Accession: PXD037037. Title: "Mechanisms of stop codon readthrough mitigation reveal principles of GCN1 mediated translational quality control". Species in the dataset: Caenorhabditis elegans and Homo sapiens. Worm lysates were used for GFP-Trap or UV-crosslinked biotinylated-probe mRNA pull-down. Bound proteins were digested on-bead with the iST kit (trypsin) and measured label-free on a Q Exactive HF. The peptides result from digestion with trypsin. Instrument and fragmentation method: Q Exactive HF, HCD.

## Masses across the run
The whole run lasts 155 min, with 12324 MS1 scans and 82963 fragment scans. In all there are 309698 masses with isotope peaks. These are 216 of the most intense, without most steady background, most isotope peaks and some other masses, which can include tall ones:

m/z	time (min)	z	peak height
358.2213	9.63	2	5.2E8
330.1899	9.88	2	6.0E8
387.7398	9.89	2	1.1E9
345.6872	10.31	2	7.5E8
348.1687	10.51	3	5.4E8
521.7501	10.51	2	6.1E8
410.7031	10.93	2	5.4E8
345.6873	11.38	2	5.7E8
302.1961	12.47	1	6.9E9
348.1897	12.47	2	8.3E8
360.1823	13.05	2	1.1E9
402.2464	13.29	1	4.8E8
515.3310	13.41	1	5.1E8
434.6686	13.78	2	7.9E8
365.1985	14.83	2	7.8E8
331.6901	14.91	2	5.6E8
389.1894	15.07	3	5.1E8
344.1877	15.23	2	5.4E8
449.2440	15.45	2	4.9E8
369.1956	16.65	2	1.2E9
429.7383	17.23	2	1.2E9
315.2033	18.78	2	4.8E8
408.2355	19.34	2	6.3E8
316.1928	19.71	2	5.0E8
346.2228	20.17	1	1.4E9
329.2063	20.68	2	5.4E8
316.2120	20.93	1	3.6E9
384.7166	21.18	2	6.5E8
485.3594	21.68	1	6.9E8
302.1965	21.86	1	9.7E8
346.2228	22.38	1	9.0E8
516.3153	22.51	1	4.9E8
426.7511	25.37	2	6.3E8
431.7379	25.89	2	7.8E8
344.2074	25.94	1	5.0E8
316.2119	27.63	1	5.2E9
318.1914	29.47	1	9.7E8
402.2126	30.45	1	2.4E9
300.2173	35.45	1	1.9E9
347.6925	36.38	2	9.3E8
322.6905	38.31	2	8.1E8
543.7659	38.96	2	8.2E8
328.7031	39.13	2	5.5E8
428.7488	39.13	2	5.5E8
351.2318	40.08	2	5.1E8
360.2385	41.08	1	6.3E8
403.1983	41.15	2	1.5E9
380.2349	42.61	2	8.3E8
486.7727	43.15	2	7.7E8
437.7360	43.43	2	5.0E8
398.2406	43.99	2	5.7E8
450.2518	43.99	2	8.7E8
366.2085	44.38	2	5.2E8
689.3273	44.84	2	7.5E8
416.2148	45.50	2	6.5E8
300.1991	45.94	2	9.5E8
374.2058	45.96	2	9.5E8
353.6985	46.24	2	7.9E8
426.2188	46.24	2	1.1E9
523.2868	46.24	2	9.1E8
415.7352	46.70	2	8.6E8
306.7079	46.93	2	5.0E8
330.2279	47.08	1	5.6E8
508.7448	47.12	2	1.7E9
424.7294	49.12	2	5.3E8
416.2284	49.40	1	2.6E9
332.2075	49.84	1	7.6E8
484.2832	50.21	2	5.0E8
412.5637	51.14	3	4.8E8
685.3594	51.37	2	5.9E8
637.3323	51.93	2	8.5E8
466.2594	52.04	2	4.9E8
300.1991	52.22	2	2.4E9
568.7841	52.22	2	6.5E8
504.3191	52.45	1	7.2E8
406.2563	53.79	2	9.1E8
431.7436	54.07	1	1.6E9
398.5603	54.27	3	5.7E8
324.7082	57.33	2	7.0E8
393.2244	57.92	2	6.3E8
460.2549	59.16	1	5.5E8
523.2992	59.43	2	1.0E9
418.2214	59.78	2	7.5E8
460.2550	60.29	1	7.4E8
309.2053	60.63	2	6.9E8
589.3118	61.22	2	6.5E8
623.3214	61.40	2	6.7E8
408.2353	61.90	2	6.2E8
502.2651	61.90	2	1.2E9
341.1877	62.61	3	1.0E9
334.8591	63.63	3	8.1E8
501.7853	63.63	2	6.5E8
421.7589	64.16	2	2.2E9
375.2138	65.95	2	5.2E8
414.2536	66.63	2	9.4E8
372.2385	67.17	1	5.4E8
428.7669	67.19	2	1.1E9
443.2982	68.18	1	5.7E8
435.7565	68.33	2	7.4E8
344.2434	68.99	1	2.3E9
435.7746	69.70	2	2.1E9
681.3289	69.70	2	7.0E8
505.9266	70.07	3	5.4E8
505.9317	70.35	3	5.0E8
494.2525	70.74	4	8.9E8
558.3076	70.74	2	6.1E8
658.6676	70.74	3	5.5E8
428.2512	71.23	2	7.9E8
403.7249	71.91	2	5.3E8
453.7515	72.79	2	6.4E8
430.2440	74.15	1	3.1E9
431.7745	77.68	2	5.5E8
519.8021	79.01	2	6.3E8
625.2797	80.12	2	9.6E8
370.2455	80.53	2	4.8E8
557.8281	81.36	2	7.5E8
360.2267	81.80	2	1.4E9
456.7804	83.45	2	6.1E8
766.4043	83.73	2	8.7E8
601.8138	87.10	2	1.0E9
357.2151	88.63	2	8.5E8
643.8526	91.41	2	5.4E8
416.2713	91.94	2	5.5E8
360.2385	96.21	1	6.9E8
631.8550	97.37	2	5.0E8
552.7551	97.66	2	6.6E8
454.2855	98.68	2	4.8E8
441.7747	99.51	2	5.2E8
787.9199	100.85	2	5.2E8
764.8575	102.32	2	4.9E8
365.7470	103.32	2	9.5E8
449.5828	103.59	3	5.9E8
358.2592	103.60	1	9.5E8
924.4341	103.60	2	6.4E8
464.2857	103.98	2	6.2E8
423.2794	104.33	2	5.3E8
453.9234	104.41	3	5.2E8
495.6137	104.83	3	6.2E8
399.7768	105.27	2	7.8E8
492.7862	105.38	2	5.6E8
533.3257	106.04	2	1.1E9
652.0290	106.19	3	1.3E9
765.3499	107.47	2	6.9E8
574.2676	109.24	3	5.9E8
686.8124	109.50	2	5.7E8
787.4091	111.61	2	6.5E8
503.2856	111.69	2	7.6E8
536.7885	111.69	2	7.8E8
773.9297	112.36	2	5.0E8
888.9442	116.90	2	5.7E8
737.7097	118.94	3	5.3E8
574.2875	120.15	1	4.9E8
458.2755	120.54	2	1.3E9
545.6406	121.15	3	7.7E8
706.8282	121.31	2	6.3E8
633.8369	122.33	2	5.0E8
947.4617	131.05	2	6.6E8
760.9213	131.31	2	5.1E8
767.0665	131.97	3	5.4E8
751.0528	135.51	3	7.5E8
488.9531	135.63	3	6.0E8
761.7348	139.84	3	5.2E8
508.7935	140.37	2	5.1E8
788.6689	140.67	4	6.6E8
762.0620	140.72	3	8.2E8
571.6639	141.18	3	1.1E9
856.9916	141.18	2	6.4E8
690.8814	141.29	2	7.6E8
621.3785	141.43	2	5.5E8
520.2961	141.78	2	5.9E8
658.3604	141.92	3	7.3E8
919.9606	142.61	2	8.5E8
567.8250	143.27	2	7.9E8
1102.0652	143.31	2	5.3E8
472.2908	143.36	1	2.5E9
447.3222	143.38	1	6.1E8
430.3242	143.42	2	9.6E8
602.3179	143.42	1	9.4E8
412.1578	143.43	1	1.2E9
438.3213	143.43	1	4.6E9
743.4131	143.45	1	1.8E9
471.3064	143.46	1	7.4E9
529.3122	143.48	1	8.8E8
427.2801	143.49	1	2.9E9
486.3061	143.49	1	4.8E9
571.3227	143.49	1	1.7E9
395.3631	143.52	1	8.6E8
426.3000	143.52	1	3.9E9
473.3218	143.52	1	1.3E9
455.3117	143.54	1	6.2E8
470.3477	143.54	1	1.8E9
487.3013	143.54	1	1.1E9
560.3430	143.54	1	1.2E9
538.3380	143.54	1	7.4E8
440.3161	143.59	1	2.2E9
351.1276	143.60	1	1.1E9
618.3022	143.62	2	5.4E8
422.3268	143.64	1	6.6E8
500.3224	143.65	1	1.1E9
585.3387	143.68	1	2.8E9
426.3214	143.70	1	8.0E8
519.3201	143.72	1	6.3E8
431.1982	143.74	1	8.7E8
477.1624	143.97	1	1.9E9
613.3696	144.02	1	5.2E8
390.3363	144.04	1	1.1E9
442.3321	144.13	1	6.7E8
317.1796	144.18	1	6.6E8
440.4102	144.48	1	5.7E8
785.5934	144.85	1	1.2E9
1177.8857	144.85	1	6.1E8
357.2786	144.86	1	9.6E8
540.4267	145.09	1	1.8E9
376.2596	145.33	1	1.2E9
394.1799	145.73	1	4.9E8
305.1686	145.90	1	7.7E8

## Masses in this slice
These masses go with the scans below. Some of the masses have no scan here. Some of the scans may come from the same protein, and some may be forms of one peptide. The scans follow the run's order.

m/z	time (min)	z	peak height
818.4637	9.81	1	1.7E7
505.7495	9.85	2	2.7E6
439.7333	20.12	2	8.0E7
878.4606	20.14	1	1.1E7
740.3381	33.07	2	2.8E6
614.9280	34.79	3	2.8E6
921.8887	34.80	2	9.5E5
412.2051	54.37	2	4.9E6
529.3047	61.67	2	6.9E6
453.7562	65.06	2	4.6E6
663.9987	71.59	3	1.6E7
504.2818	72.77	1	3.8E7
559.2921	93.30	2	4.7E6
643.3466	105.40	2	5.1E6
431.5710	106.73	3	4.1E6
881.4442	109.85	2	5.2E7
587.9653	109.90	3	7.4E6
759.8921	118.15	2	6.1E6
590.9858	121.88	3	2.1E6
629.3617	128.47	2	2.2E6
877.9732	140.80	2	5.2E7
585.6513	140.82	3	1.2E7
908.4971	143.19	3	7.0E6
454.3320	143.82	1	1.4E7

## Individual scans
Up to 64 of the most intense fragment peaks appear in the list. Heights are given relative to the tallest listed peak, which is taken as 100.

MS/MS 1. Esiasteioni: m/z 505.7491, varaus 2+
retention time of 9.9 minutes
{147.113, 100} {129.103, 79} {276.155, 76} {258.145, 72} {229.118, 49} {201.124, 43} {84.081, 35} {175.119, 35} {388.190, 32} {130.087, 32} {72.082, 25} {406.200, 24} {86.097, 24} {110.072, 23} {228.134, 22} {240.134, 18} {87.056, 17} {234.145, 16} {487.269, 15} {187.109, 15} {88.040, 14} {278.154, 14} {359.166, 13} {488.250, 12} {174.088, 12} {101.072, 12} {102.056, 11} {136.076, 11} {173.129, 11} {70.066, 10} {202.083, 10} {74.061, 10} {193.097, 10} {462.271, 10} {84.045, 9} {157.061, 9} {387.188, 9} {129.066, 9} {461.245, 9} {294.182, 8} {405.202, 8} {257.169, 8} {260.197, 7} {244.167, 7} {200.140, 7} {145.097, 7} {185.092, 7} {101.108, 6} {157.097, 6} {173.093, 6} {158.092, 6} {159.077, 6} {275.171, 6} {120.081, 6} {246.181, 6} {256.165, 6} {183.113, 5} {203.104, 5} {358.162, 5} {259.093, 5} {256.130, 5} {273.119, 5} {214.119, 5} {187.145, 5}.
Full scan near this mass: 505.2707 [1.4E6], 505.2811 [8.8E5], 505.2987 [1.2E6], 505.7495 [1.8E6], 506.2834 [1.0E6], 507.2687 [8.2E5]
Best match: NSNNTK[Carboxymethyl]FK - very weak, 20% / SIM[Oxidation]KEEEK selected as M+1 - very weak, 5%
From: Large ribosomal subunit protein eL38 (rpl-38, O17570), if the peptide is right
Assigned peaks (best match):
immonium T	74.061
immonium K-NH3	84.081
a1	87.056
immonium K	101.108
immonium F	120.081
y1-H2O	129.103
y1-NH3	130.087
y1	147.113
a2	174.088
b2	202.083
y2	294.182
b6 2+	359.166
y3-H2O	462.271

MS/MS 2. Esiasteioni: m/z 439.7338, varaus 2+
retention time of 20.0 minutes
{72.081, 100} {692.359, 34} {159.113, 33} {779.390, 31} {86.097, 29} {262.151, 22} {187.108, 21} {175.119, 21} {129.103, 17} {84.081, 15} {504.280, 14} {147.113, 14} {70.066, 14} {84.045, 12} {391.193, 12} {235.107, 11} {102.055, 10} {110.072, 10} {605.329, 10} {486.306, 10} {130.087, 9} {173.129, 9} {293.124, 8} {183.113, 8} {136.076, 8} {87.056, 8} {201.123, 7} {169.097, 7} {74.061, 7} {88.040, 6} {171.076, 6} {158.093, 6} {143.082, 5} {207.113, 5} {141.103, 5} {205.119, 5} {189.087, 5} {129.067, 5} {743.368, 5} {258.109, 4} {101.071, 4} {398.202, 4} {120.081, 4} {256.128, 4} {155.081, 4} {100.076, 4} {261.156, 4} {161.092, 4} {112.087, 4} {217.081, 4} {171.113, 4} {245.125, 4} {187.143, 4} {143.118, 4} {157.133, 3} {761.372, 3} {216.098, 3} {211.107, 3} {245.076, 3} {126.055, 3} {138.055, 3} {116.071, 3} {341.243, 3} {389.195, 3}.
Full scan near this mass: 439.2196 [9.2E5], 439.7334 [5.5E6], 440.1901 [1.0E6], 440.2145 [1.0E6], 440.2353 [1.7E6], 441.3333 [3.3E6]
Best match: VSSTLESR - very strong, 99%
From: V-type proton ATPase subunit E (vha-8, Q95X44)
Assigned peaks:
immonium V	72.081
immonium T	74.061
immonium E-H2O	84.045
immonium L/I	86.097
immonium E	102.055
immonium R-NH3	112.087
y1-NH3	158.093
a2	159.113
internal ST-CO	161.092
b2-H2O	169.097
internal ST-H2O	171.076
y1	175.119
b2	187.108
internal ST	189.087
internal ES	217.081
y2-NH3	245.125
b3-H2O	256.128
y2	262.151
y3	391.193
y4	504.280
y5	605.329
y6	692.359
y7	779.390

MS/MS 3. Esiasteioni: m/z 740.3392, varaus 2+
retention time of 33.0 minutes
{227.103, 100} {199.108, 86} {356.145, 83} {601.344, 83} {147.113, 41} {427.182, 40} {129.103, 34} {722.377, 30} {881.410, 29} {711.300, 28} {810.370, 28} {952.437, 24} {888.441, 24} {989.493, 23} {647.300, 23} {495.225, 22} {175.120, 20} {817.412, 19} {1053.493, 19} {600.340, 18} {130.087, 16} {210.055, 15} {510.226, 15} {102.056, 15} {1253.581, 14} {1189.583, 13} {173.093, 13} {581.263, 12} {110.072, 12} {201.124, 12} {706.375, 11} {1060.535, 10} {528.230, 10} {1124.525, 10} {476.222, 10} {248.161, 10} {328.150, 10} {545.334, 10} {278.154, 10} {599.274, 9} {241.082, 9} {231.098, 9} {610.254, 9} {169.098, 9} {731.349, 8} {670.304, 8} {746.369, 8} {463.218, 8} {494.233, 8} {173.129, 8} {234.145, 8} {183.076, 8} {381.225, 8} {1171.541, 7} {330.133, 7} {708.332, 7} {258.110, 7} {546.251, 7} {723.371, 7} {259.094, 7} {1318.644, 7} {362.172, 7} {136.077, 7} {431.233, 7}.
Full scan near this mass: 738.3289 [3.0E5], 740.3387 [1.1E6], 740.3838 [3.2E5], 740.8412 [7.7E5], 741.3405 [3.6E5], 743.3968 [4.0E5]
Best match: unassigned

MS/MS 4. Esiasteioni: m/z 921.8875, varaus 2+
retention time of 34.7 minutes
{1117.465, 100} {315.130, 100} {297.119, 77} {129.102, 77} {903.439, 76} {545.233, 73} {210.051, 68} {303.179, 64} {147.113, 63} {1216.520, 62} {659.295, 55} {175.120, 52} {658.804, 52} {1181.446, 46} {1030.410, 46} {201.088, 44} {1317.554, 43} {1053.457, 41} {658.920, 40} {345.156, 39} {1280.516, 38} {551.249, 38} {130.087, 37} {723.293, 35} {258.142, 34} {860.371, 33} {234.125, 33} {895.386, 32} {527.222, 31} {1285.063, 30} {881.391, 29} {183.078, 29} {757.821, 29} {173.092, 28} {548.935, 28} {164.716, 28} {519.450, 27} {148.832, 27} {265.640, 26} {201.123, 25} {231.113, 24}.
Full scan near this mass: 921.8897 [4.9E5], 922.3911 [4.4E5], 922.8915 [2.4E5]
Best match: EANFTVSSM[Oxidation]HGDM[Oxidation]EQK - very strong, 99%
From: RNA helicase (eif-4a3, Q9BL61)
Assigned peaks:
y1-H2O	129.102
y1-NH3	130.087
y1	147.113
a2	173.092
b2-H2O	183.078
b2	201.088
y2-NH3	258.142
b3-H2O	297.119
b3	315.130
b5-H2O	545.233
y4	551.249
y6-CH4SO	659.295
y6	723.293
y7	860.371
y10-CH4SO	1117.465
y10	1181.446
y11-CH4SO	1216.520
y11	1280.516

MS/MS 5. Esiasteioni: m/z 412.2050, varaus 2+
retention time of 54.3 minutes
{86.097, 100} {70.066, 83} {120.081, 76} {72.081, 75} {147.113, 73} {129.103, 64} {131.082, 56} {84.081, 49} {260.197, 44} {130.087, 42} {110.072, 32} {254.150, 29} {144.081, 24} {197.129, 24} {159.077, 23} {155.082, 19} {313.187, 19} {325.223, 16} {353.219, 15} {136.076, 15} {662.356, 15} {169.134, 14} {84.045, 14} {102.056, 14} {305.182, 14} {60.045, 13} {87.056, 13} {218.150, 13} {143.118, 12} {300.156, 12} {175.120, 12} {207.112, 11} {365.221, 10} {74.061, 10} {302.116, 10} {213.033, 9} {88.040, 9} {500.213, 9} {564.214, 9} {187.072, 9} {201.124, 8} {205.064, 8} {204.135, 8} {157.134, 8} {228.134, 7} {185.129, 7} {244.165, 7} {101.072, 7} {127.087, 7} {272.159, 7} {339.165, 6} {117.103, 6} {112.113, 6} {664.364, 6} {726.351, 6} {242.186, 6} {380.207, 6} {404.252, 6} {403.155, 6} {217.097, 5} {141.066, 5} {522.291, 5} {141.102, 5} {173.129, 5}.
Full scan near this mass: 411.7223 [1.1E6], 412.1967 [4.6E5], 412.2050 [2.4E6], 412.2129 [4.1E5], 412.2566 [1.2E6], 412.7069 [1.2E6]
Best match: PGM[Oxidation]FDLK - very strong, 98%
From: Acyl-CoA-binding protein homolog 1 (acbp-1, O01805)
Assigned peaks:
immonium P	70.066
immonium K-NH3	84.081
immonium L/I	86.097
immonium D	88.040
immonium F	120.081
a2	127.087
y1-H2O	129.103
y1-NH3	130.087
y1	147.113
b2	155.082
y2-H2O	242.186
y2	260.197
b3	302.116
precursor-CH4SO 2+	380.207
b5-CH4SO	500.213
y4	522.291
b5	564.214
y6-CH4SO	662.356
y6	726.351

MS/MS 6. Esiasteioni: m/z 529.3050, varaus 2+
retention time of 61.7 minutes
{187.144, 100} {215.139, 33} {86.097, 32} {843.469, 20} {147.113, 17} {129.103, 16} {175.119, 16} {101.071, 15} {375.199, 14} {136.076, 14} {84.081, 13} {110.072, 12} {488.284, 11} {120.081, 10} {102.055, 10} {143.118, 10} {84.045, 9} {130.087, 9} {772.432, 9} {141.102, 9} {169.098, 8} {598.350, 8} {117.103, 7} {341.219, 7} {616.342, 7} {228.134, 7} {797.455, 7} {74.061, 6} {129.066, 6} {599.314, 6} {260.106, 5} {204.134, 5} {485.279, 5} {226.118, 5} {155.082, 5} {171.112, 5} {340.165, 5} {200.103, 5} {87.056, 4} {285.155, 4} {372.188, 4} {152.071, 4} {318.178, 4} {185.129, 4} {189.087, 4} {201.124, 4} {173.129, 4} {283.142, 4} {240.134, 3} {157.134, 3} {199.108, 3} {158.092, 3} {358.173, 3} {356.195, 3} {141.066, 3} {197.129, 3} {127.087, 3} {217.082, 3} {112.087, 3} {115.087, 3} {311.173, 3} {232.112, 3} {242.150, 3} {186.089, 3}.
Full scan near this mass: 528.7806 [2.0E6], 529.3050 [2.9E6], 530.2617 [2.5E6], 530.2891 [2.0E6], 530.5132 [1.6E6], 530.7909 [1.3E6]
Best match: TLAGVQLGNGK - very strong, 99%
From: DAF-16/FOXO Controlled, germline Tumor affecting (dct-18, O62277)
Assigned peaks:
a1	74.061
immonium Q-NH3	84.045
immonium K-NH3	84.081
immonium L/I	86.097
immonium N	87.056
immonium Q	101.071
internal AG	129.066
y1-H2O	129.103
y1-NH3	130.087
internal LG-CO	143.118
y1	147.113
internal LA-CO	157.134
internal LG	171.112
internal LA	185.129
a2	187.144
b2-H2O	197.129
y2	204.134
b2	215.139
internal VQ	228.134
internal QL	242.150
internal GVQ	285.155
y3	318.178
internal VQL	341.219
internal AGVQ	356.195
y4-NH3	358.173
y4	375.199
y5	488.284
y6-NH3	599.314
y6	616.342
y8	772.432
y9	843.469

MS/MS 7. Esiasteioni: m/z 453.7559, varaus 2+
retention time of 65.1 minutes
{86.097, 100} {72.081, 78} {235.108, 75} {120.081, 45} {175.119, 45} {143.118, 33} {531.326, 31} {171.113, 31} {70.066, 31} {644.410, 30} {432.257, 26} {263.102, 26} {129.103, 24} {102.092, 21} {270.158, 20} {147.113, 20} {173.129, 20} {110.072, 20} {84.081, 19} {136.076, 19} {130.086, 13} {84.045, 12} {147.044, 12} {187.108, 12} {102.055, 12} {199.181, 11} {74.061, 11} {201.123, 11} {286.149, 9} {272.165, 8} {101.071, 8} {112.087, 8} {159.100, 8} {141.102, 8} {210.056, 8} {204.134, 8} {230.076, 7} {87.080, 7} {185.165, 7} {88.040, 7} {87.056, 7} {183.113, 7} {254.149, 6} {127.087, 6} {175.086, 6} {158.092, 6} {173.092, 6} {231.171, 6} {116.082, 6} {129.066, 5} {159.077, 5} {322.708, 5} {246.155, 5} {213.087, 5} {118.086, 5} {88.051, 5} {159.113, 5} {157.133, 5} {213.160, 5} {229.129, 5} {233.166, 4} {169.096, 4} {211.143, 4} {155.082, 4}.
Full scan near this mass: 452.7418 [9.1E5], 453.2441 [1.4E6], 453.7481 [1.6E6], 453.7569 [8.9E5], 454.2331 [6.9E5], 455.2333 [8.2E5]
Best match: DFIERVK - very weak, 35% / DFLVK[Carboxymethyl]AR - very weak, 25%
Assigned peaks (best match):
immonium V	72.081
immonium E-H2O	84.045
immonium K-NH3	84.081
immonium L/I	86.097
a1	88.040
immonium E	102.055
immonium R-NH3	112.087
immonium F	120.081
y1-H2O	129.103
y1-NH3	130.086
y1	147.113
a2	235.108
b2	263.102
internal ER	286.149
y5 2+	322.708
y4	531.326
y5	644.410

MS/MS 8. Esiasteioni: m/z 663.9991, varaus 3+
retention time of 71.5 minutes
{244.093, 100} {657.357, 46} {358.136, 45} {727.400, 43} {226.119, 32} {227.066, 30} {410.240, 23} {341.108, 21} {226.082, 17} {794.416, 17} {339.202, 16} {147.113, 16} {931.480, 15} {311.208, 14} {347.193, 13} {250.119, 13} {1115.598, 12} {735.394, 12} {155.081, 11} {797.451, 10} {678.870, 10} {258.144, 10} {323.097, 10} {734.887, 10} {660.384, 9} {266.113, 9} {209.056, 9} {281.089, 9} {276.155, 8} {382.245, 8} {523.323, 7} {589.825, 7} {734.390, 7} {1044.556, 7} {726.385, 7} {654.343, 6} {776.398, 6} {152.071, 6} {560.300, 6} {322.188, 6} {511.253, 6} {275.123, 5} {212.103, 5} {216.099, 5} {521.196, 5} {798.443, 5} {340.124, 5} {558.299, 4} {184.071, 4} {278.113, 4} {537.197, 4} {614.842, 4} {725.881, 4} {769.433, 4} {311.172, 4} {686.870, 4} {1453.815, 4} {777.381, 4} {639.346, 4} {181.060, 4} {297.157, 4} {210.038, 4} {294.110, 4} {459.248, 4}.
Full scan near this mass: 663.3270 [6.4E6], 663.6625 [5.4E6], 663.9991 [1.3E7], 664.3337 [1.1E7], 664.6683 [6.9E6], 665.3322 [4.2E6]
Best match: unassigned

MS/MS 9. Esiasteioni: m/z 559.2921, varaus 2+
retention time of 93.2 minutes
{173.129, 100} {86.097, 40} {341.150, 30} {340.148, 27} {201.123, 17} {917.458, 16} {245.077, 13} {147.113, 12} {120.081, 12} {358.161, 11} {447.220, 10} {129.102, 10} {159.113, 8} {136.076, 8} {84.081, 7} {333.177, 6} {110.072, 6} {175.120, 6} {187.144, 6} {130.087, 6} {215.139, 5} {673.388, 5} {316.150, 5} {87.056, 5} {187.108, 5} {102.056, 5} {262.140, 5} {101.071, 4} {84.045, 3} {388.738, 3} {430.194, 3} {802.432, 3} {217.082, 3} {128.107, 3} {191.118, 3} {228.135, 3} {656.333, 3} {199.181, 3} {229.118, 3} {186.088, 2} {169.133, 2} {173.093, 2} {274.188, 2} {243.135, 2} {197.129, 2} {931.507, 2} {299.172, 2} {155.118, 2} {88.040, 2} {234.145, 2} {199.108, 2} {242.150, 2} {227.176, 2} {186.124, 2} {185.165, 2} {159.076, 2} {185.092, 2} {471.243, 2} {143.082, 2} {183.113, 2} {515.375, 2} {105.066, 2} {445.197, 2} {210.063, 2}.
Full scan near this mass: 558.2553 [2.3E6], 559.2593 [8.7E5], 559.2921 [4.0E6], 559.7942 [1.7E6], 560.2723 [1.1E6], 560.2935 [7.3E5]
Best match: SIDELLNADK - very strong, 99%
From: Probable rho GDP-dissociation inhibitor (rhi-1, Q20496)
Assigned peaks:
immonium E-H2O	84.045
immonium K-NH3	84.081
immonium L/I	86.097
immonium N	87.056
immonium D	88.040
immonium E	102.056
y1-H2O	129.102
y1-NH3	130.087
y1	147.113
a2	173.129
b2-H2O	183.113
internal NA	186.088
internal LL-CO	199.181
b2	201.123
internal EL-CO	215.139
internal DE-CO	217.082
internal LL	227.176
internal LN	228.135
internal ID	229.118
internal EL	243.135
internal DE	245.077
y2	262.140
internal LNA	299.172
b3	316.150
y3	333.177
internal IDE-H2O	340.148
internal IDE	358.161
y4-NH3	430.194
b4	445.197
y4	447.220
internal IDEL	471.243
y6	673.388
y7	802.432
y8	917.458

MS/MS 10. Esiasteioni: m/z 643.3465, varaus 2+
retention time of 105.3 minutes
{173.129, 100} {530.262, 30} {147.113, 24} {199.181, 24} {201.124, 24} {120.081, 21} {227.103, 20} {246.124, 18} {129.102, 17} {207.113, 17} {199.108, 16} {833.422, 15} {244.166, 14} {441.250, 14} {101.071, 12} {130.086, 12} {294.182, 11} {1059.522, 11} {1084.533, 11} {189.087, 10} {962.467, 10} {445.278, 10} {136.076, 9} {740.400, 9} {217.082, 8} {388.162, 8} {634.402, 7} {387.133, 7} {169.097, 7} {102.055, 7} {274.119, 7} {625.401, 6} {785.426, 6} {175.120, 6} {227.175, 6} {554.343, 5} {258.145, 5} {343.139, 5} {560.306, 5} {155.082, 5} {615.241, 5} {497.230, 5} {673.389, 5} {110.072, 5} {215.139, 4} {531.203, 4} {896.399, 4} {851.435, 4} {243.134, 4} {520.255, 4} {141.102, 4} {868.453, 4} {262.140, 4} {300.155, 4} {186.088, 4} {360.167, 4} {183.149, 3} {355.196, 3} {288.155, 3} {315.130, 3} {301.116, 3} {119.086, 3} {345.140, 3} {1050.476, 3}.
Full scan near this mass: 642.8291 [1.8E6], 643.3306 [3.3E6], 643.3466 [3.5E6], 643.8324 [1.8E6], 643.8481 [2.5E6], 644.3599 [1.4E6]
Best match: LLPEC[Carbamidomethyl]LDGLQK - very strong, 99%
From: V-type proton ATPase subunit E (vha-8, Q95X44)
Assigned peaks:
immonium Q	101.071
immonium E	102.055
y1-H2O	129.102
y1-NH3	130.086
y1	147.113
a2	199.181
b2	227.175
y2-NH3	258.145
internal PEC[Carbamidomethyl]	387.133
y4	445.278
y9 2+	530.262
y5	560.306
internal PEC[Carbamidomethyl]LD	615.241
y6	673.389
y7	833.422
y8	962.467
y9	1059.522

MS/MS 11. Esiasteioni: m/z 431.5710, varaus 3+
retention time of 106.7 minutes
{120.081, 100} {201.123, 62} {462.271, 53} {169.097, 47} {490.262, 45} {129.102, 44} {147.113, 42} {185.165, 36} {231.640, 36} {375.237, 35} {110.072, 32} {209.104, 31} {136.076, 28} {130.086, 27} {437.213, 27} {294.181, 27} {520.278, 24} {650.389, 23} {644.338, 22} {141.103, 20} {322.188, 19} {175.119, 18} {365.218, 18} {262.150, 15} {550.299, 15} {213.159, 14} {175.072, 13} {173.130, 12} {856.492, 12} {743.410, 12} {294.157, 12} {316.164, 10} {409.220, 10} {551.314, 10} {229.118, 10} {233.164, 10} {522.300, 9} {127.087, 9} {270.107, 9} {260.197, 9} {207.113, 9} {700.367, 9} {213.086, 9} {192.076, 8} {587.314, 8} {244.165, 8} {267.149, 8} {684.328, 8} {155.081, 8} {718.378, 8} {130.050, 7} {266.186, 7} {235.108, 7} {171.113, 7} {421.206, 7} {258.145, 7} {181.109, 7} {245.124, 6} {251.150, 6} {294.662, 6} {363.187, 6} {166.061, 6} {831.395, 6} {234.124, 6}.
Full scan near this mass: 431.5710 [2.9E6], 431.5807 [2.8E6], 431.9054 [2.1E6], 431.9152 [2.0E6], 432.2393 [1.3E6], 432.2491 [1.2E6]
Best match: DLAHLVGPDLSR - very strong, 99%
From: Arginyl-tRNA--protein transferase 1 (ate-1, P90914)
Assigned peaks:
immonium H	110.072
y1	175.119
a2	201.123
b2	229.118
y2-NH3	245.124
y2	262.150
internal GPD	270.107
y5 2+	294.157
internal LAH	322.188
y3	375.237
a4	409.220
b4	437.213
y4	490.262
a5	522.300
b5	550.299
y5	587.314
y6	644.338
y7	743.410
y8	856.492
Another precursor seems to contribute: KYEVPTIPAFK, 3+, precursor 431.58. Ions: y1 147.113, y2 294.181, y3 365.218, b3 421.206, y4 462.271, b4 520.278, b6 718.378

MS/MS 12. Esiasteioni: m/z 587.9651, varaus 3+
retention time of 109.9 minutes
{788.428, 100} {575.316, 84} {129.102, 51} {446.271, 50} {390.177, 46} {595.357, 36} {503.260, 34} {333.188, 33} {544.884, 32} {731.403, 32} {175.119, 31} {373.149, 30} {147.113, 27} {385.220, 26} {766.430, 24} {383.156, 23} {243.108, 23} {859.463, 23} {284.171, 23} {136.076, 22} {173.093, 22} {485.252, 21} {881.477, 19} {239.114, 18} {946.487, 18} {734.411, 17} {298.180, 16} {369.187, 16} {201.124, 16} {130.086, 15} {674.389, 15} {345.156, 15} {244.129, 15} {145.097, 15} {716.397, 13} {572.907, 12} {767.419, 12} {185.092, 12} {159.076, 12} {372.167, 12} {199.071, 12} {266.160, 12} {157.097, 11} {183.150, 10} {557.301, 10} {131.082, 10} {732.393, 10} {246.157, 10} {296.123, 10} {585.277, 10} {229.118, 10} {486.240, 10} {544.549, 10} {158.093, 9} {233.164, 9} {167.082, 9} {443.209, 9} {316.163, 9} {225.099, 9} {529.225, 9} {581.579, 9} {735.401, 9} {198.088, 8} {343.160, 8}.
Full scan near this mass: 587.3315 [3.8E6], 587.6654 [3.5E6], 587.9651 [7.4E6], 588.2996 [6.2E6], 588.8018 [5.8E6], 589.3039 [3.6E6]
Best match: QNFLPSESAGGVELSAR - very strong, 99%
From: V-type proton ATPase subunit E (vha-8, Q95X44)
Assigned peaks:
internal GV-CO	129.102
internal SA-CO	131.082
internal GV	157.097
y1-NH3	158.093
internal SA	159.076
internal PS-H2O	167.082
y1	175.119
internal PS	185.092
internal LS	201.124
b2-H2O	225.099
internal VE	229.118
b2	243.108
y2	246.157
y3-NH3	316.163
y3	333.188
internal GGVE	343.160
b3-H2O	372.167
b3-NH3	373.149
b3	390.177
y4	446.271
b4-H2O	485.252
b4-NH3	486.240
b4	503.260
internal PSESAG	529.225
y5-H2O	557.301
y5	575.316
y6	674.389
y7	731.403
y8	788.428
y9	859.463
y10	946.487
Another precursor seems to contribute: KLEYVTFIGNPITHK, 3+, precursor 587.33. Ions: y1 147.113, y2 284.171, y3 385.220, y5 595.357, b6 734.411, b7 881.477

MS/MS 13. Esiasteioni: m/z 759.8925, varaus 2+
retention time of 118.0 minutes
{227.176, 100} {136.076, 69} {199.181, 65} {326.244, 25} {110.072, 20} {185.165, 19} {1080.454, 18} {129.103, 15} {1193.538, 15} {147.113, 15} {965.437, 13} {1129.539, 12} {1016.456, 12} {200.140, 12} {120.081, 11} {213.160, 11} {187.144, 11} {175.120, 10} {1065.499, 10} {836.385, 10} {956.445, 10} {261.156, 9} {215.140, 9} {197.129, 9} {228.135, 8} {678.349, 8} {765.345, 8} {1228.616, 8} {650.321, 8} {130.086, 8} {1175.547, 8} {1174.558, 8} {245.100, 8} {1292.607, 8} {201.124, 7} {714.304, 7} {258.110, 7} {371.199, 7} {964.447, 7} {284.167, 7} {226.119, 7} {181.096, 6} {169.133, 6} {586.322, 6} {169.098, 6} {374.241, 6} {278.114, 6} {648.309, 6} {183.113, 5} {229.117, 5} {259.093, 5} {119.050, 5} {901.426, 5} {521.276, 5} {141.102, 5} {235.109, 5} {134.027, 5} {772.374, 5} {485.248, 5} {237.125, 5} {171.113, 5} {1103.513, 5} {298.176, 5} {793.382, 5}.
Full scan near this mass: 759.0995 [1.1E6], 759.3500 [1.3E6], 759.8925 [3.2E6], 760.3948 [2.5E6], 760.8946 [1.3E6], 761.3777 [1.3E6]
Best match: LLVLDEADEM[Oxidation]LNK - very strong, 99%
From: RNA helicase (eif-4a3, Q9BL61)
Assigned peaks:
y1-H2O	129.103
y1-NH3	130.086
y1	147.113
internal LV-CO	185.165
a2	199.181
internal LN-CO	200.140
internal LD-CO	201.124
internal LV	213.160
b2	227.176
internal LN	228.135
internal LD	229.117
y2	261.156
b3	326.244
y3	374.241
y4	521.276
y5-CH4SO	586.322
y5	650.321
y6	765.345
y7	836.385
y8-CH4SO	901.426
y9-CH4SO	1016.456
y9	1080.454
y10-CH4SO	1129.539
y10	1193.538
y11-CH4SO	1228.616
y11	1292.607

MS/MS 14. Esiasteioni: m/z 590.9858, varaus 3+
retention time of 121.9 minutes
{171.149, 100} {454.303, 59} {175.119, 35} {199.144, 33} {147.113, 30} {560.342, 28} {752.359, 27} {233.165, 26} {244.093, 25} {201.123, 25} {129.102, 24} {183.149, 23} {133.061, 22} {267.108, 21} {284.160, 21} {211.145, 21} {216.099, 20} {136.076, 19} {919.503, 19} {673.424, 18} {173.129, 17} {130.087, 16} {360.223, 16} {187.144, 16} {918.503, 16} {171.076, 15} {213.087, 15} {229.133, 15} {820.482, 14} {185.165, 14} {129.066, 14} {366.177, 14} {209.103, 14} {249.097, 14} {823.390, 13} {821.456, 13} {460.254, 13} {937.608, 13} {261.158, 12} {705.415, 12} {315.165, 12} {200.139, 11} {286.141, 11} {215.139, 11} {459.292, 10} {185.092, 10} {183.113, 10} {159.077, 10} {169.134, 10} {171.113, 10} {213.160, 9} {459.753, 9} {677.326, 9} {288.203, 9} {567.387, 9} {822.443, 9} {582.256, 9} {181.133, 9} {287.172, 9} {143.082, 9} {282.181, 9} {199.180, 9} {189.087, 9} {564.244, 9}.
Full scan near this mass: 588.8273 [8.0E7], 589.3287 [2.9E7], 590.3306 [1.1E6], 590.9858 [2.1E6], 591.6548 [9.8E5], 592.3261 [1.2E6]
Best match: EHVESLGAQFLTVNVK - very strong, 99%
From: NAD(P) transhydrogenase, mitochondrial (nnt-1, Q18031)
Assigned peaks:
y1-H2O	129.102
y1-NH3	130.087
y1	147.113
b2-H2O	249.097
b2	267.108
internal TVN	315.165
y3	360.223
b3	366.177
y4	459.292
internal AQFL	460.254
y5	560.342
b5-H2O	564.244
b5	582.256
y6	673.424
b6-H2O	677.326
b7	752.359
y7	820.482
y15 2+	821.456
b8	823.390

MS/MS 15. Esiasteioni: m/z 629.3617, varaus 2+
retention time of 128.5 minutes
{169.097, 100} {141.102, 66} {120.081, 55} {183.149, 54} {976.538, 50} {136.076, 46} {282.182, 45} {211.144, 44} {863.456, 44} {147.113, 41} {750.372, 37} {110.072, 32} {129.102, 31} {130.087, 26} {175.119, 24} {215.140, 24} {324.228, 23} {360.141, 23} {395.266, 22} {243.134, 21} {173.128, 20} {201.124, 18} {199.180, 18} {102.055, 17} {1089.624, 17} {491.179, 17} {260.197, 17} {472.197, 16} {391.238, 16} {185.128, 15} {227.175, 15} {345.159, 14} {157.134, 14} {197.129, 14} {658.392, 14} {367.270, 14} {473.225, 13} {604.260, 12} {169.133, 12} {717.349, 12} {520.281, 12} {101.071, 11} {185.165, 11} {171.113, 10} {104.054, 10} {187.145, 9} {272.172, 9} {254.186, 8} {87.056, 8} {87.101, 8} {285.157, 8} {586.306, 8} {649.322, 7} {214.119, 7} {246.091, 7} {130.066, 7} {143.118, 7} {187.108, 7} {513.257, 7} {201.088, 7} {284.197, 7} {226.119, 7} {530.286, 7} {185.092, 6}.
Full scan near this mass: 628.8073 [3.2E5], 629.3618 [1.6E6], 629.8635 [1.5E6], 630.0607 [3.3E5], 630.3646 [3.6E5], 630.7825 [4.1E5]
Best match: APILITEEMIK - very strong, 99%
From: NAD(P) transhydrogenase, mitochondrial (nnt-1, Q18031)
Assigned peaks:
immonium E	102.055
immonium M	104.054
y1-H2O	129.102
y1-NH3	130.087
a2	141.102
y1	147.113
b2	169.097
a3	254.186
y2	260.197
b3	282.182
internal PIL	324.228
internal TEE	360.141
a4	367.270
y3	391.238
b4	395.266
internal ITEE	473.225
internal TEEM	491.179
y4	520.281
y5	649.322
y6	750.372
y7	863.456
y8	976.538
y9	1089.624

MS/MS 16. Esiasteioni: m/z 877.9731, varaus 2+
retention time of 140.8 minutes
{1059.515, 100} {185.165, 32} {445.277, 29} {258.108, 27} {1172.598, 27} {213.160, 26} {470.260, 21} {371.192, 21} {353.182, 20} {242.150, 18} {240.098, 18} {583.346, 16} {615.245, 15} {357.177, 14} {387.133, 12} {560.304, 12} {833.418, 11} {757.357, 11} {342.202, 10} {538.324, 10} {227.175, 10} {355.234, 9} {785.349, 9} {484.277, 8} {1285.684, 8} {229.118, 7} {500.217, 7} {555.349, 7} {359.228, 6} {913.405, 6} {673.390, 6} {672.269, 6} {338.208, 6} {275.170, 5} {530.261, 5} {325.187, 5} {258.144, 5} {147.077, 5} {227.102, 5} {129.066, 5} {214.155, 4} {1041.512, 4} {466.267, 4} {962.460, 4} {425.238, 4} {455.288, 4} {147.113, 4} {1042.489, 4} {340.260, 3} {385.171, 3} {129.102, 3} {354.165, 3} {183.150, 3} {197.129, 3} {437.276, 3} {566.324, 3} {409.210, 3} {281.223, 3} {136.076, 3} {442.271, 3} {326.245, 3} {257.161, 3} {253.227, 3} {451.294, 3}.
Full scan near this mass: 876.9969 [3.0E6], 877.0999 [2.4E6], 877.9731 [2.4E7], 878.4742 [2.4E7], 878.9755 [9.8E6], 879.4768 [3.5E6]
Relative to scan 10, the neutral mass is about 469.25 Da heavier. Shared peaks include that scan's y1, y4, y5, y6, y7, y8, y9 and y9 2+.
Best match: LVEQLLPEC[Carbamidomethyl]LDGLQK - very strong, 99%
From: V-type proton ATPase subunit E (vha-8, Q95X44)
Assigned peaks:
y1-H2O	129.102
y1	147.113
a2	185.165
b2	213.160
internal QL-CO	214.155
internal PE	227.102
internal LL	227.175
internal VE	229.118
internal EQ-H2O	240.098
internal QL	242.150
y2-H2O	257.161
internal EQ	258.108
y2-NH3	258.144
y2	275.170
b3	342.202
internal EQL-H2O	353.182
internal QLL	355.234
internal VEQ	357.177
internal EQL	371.192
internal PEC[Carbamidomethyl]	387.133
y4	445.277
b4	470.260
internal EQLL	484.277
internal LPEC[Carbamidomethyl]	500.217
y9 2+	530.261
a5	555.349
y5	560.304
b5-NH3	566.324
b5	583.346
internal PEC[Carbamidomethyl]LD	615.245
internal PEC[Carbamidomethyl]LDG	672.269
y6	673.390
y7	833.418
y8	962.460
y9-H2O	1041.512
y9-NH3	1042.489
y9	1059.515
y10	1172.598
y11	1285.684

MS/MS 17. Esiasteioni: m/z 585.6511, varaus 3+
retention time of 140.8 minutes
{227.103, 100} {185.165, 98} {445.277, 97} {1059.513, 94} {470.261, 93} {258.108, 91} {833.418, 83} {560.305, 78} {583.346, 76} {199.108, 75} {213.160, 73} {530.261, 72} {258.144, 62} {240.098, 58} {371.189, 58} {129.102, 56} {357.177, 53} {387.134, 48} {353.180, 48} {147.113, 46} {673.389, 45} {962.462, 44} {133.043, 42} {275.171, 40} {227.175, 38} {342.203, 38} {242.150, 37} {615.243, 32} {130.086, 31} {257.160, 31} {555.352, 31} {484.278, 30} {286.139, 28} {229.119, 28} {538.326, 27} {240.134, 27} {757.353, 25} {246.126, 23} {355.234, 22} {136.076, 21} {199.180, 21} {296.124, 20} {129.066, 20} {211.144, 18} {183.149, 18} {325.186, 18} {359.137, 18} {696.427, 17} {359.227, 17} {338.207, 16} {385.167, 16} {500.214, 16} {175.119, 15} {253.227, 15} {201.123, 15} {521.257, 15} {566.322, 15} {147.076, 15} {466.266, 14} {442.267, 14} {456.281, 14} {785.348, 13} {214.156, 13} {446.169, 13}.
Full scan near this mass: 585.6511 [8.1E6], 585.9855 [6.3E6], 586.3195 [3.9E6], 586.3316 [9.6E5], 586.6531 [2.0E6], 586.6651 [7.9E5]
The same neutral mass as scan 16, at another charge and at about the same time. The peaks in common include scan 16's y2, y4, y5, y6, y7, y8, y9 and y9 2+.
Best match: LVEQLLPEC[Carbamidomethyl]LDGLQK - very strong, 99%
From: V-type proton ATPase subunit E (vha-8, Q95X44)
Assigned peaks:
y1-H2O	129.102
y1-NH3	130.086
immonium C(cam)	133.043
y1	147.113
internal LP-CO	183.149
a2	185.165
internal PE-CO	199.108
internal LL-CO	199.180
internal VE-CO	201.123
internal LP	211.144
b2	213.160
internal QL-CO	214.156
internal PE	227.103
internal LL	227.175
internal VE	229.119
internal EQ-H2O	240.098
internal QL	242.150
y2-H2O	257.160
internal EQ	258.108
y2-NH3	258.144
y2	275.171
internal LDG	286.139
b3	342.203
internal QLL	355.234
internal VEQ	357.177
internal PEC[Carbamidomethyl]	387.134
a4	442.267
y4	445.277
internal C[Carbamidomethyl]LDG	446.169
b4	470.261
internal EQLL	484.278
internal LPEC[Carbamidomethyl]	500.214
y9-H2O 2+	521.257
y9 2+	530.261
a5	555.352
y5	560.305
b5-NH3	566.322
b5	583.346
internal PEC[Carbamidomethyl]LD	615.243
y6	673.389
b6	696.427
y7	833.418
y8	962.462
y9	1059.513

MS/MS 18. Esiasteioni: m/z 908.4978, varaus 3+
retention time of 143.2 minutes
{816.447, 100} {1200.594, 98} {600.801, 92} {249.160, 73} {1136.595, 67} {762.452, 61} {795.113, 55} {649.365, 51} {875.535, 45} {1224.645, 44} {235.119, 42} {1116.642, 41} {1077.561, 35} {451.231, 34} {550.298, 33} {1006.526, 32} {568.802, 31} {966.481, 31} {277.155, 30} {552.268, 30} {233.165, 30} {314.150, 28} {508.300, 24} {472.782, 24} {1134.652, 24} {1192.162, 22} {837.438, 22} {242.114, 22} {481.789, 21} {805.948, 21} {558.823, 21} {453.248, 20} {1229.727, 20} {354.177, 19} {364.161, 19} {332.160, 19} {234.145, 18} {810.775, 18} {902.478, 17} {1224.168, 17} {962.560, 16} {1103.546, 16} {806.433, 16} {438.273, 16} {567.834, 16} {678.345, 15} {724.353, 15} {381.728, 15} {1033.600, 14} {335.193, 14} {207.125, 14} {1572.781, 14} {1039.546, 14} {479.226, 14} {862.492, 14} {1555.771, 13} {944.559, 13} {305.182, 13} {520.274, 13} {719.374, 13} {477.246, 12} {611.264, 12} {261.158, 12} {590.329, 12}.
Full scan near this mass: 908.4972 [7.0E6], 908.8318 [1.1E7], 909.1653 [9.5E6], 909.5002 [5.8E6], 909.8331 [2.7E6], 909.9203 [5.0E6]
Best match: YLPPGAQVVLLSATLPHEILEM[Oxidation]TSK - strong, 90%
From: RNA helicase (eif-4a3, Q9BL61)
Assigned peaks:
y2	234.145
a2	249.160
b2	277.155
y3	335.193
internal PGAQ	354.177
internal PHE	364.161
internal PPGAQ	451.231
b4-H2O	453.248
internal LPHE	477.246
y9-CH4SO 2+	520.274
internal PPGAQV	550.298
y9 2+	552.268
y10-CH4SO 2+	568.802
internal PHEIL	590.329
y10 2+	600.801
internal PHEILE	719.374
y6	724.353
y23 3+	816.447
y7	837.438
y8-CH4SO	902.478
y8	966.481
y9-CH4SO	1039.546
y9	1103.546
b11-NH3	1134.652
y10-CH4SO	1136.595
y23-CH4SO 2+	1192.162
y10	1200.594
y23 2+	1224.168
y14-NH3	1555.771
y14	1572.781

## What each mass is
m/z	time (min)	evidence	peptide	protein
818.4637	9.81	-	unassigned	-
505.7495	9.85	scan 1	NSNNTK[Carboxymethyl]FK (only a guess)	rpl-38, if the peptide is right
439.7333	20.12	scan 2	VSSTLESR	vha-8
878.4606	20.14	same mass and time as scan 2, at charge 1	VSSTLESR	vha-8
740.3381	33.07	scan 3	unassigned	-
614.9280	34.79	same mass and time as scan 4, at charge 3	EANFTVSSM[Oxidation]HGDM[Oxidation]EQK	eif-4a3
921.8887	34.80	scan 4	EANFTVSSM[Oxidation]HGDM[Oxidation]EQK	eif-4a3
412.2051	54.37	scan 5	PGM[Oxidation]FDLK	acbp-1
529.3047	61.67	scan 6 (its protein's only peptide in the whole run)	TLAGVQLGNGK	dct-18 (rests on one peptide)
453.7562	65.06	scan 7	DFIERVK (only a guess)	-
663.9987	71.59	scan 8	unassigned	-
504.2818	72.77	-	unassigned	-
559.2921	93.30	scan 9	SIDELLNADK	rhi-1
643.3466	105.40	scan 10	LLPEC[Carbamidomethyl]LDGLQK	vha-8
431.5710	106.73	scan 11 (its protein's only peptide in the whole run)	DLAHLVGPDLSR	ate-1 (rests on one peptide)
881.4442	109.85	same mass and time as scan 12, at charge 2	QNFLPSESAGGVELSAR	vha-8
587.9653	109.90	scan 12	QNFLPSESAGGVELSAR	vha-8
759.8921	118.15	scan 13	LLVLDEADEM[Oxidation]LNK	eif-4a3
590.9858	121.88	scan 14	EHVESLGAQFLTVNVK	nnt-1
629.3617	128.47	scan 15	APILITEEMIK	nnt-1
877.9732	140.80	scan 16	LVEQLLPEC[Carbamidomethyl]LDGLQK	vha-8
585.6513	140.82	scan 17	LVEQLLPEC[Carbamidomethyl]LDGLQK	vha-8
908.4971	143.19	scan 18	YLPPGAQVVLLSATLPHEILEM[Oxidation]TSK	eif-4a3
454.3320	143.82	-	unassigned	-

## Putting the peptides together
- Scans 2, 10, 12, 16 and 17: 4 peptides of V-type proton ATPase subunit E (vha-8, Q95X44). These scans cover residues 143-157, 170-186 and 192-199 of its 226 residues.
- Scans 4, 13 and 18: 3 peptides of RNA helicase (eif-4a3, Q9BL61). These scans cover residues 171-183, 195-219 and 287-302 of its 399 residues.
- Scans 14 and 15: 2 peptides of NAD(P) transhydrogenase, mitochondrial (nnt-1, Q18031). These scans cover residues 230-245 and 291-301 of its 1041 residues.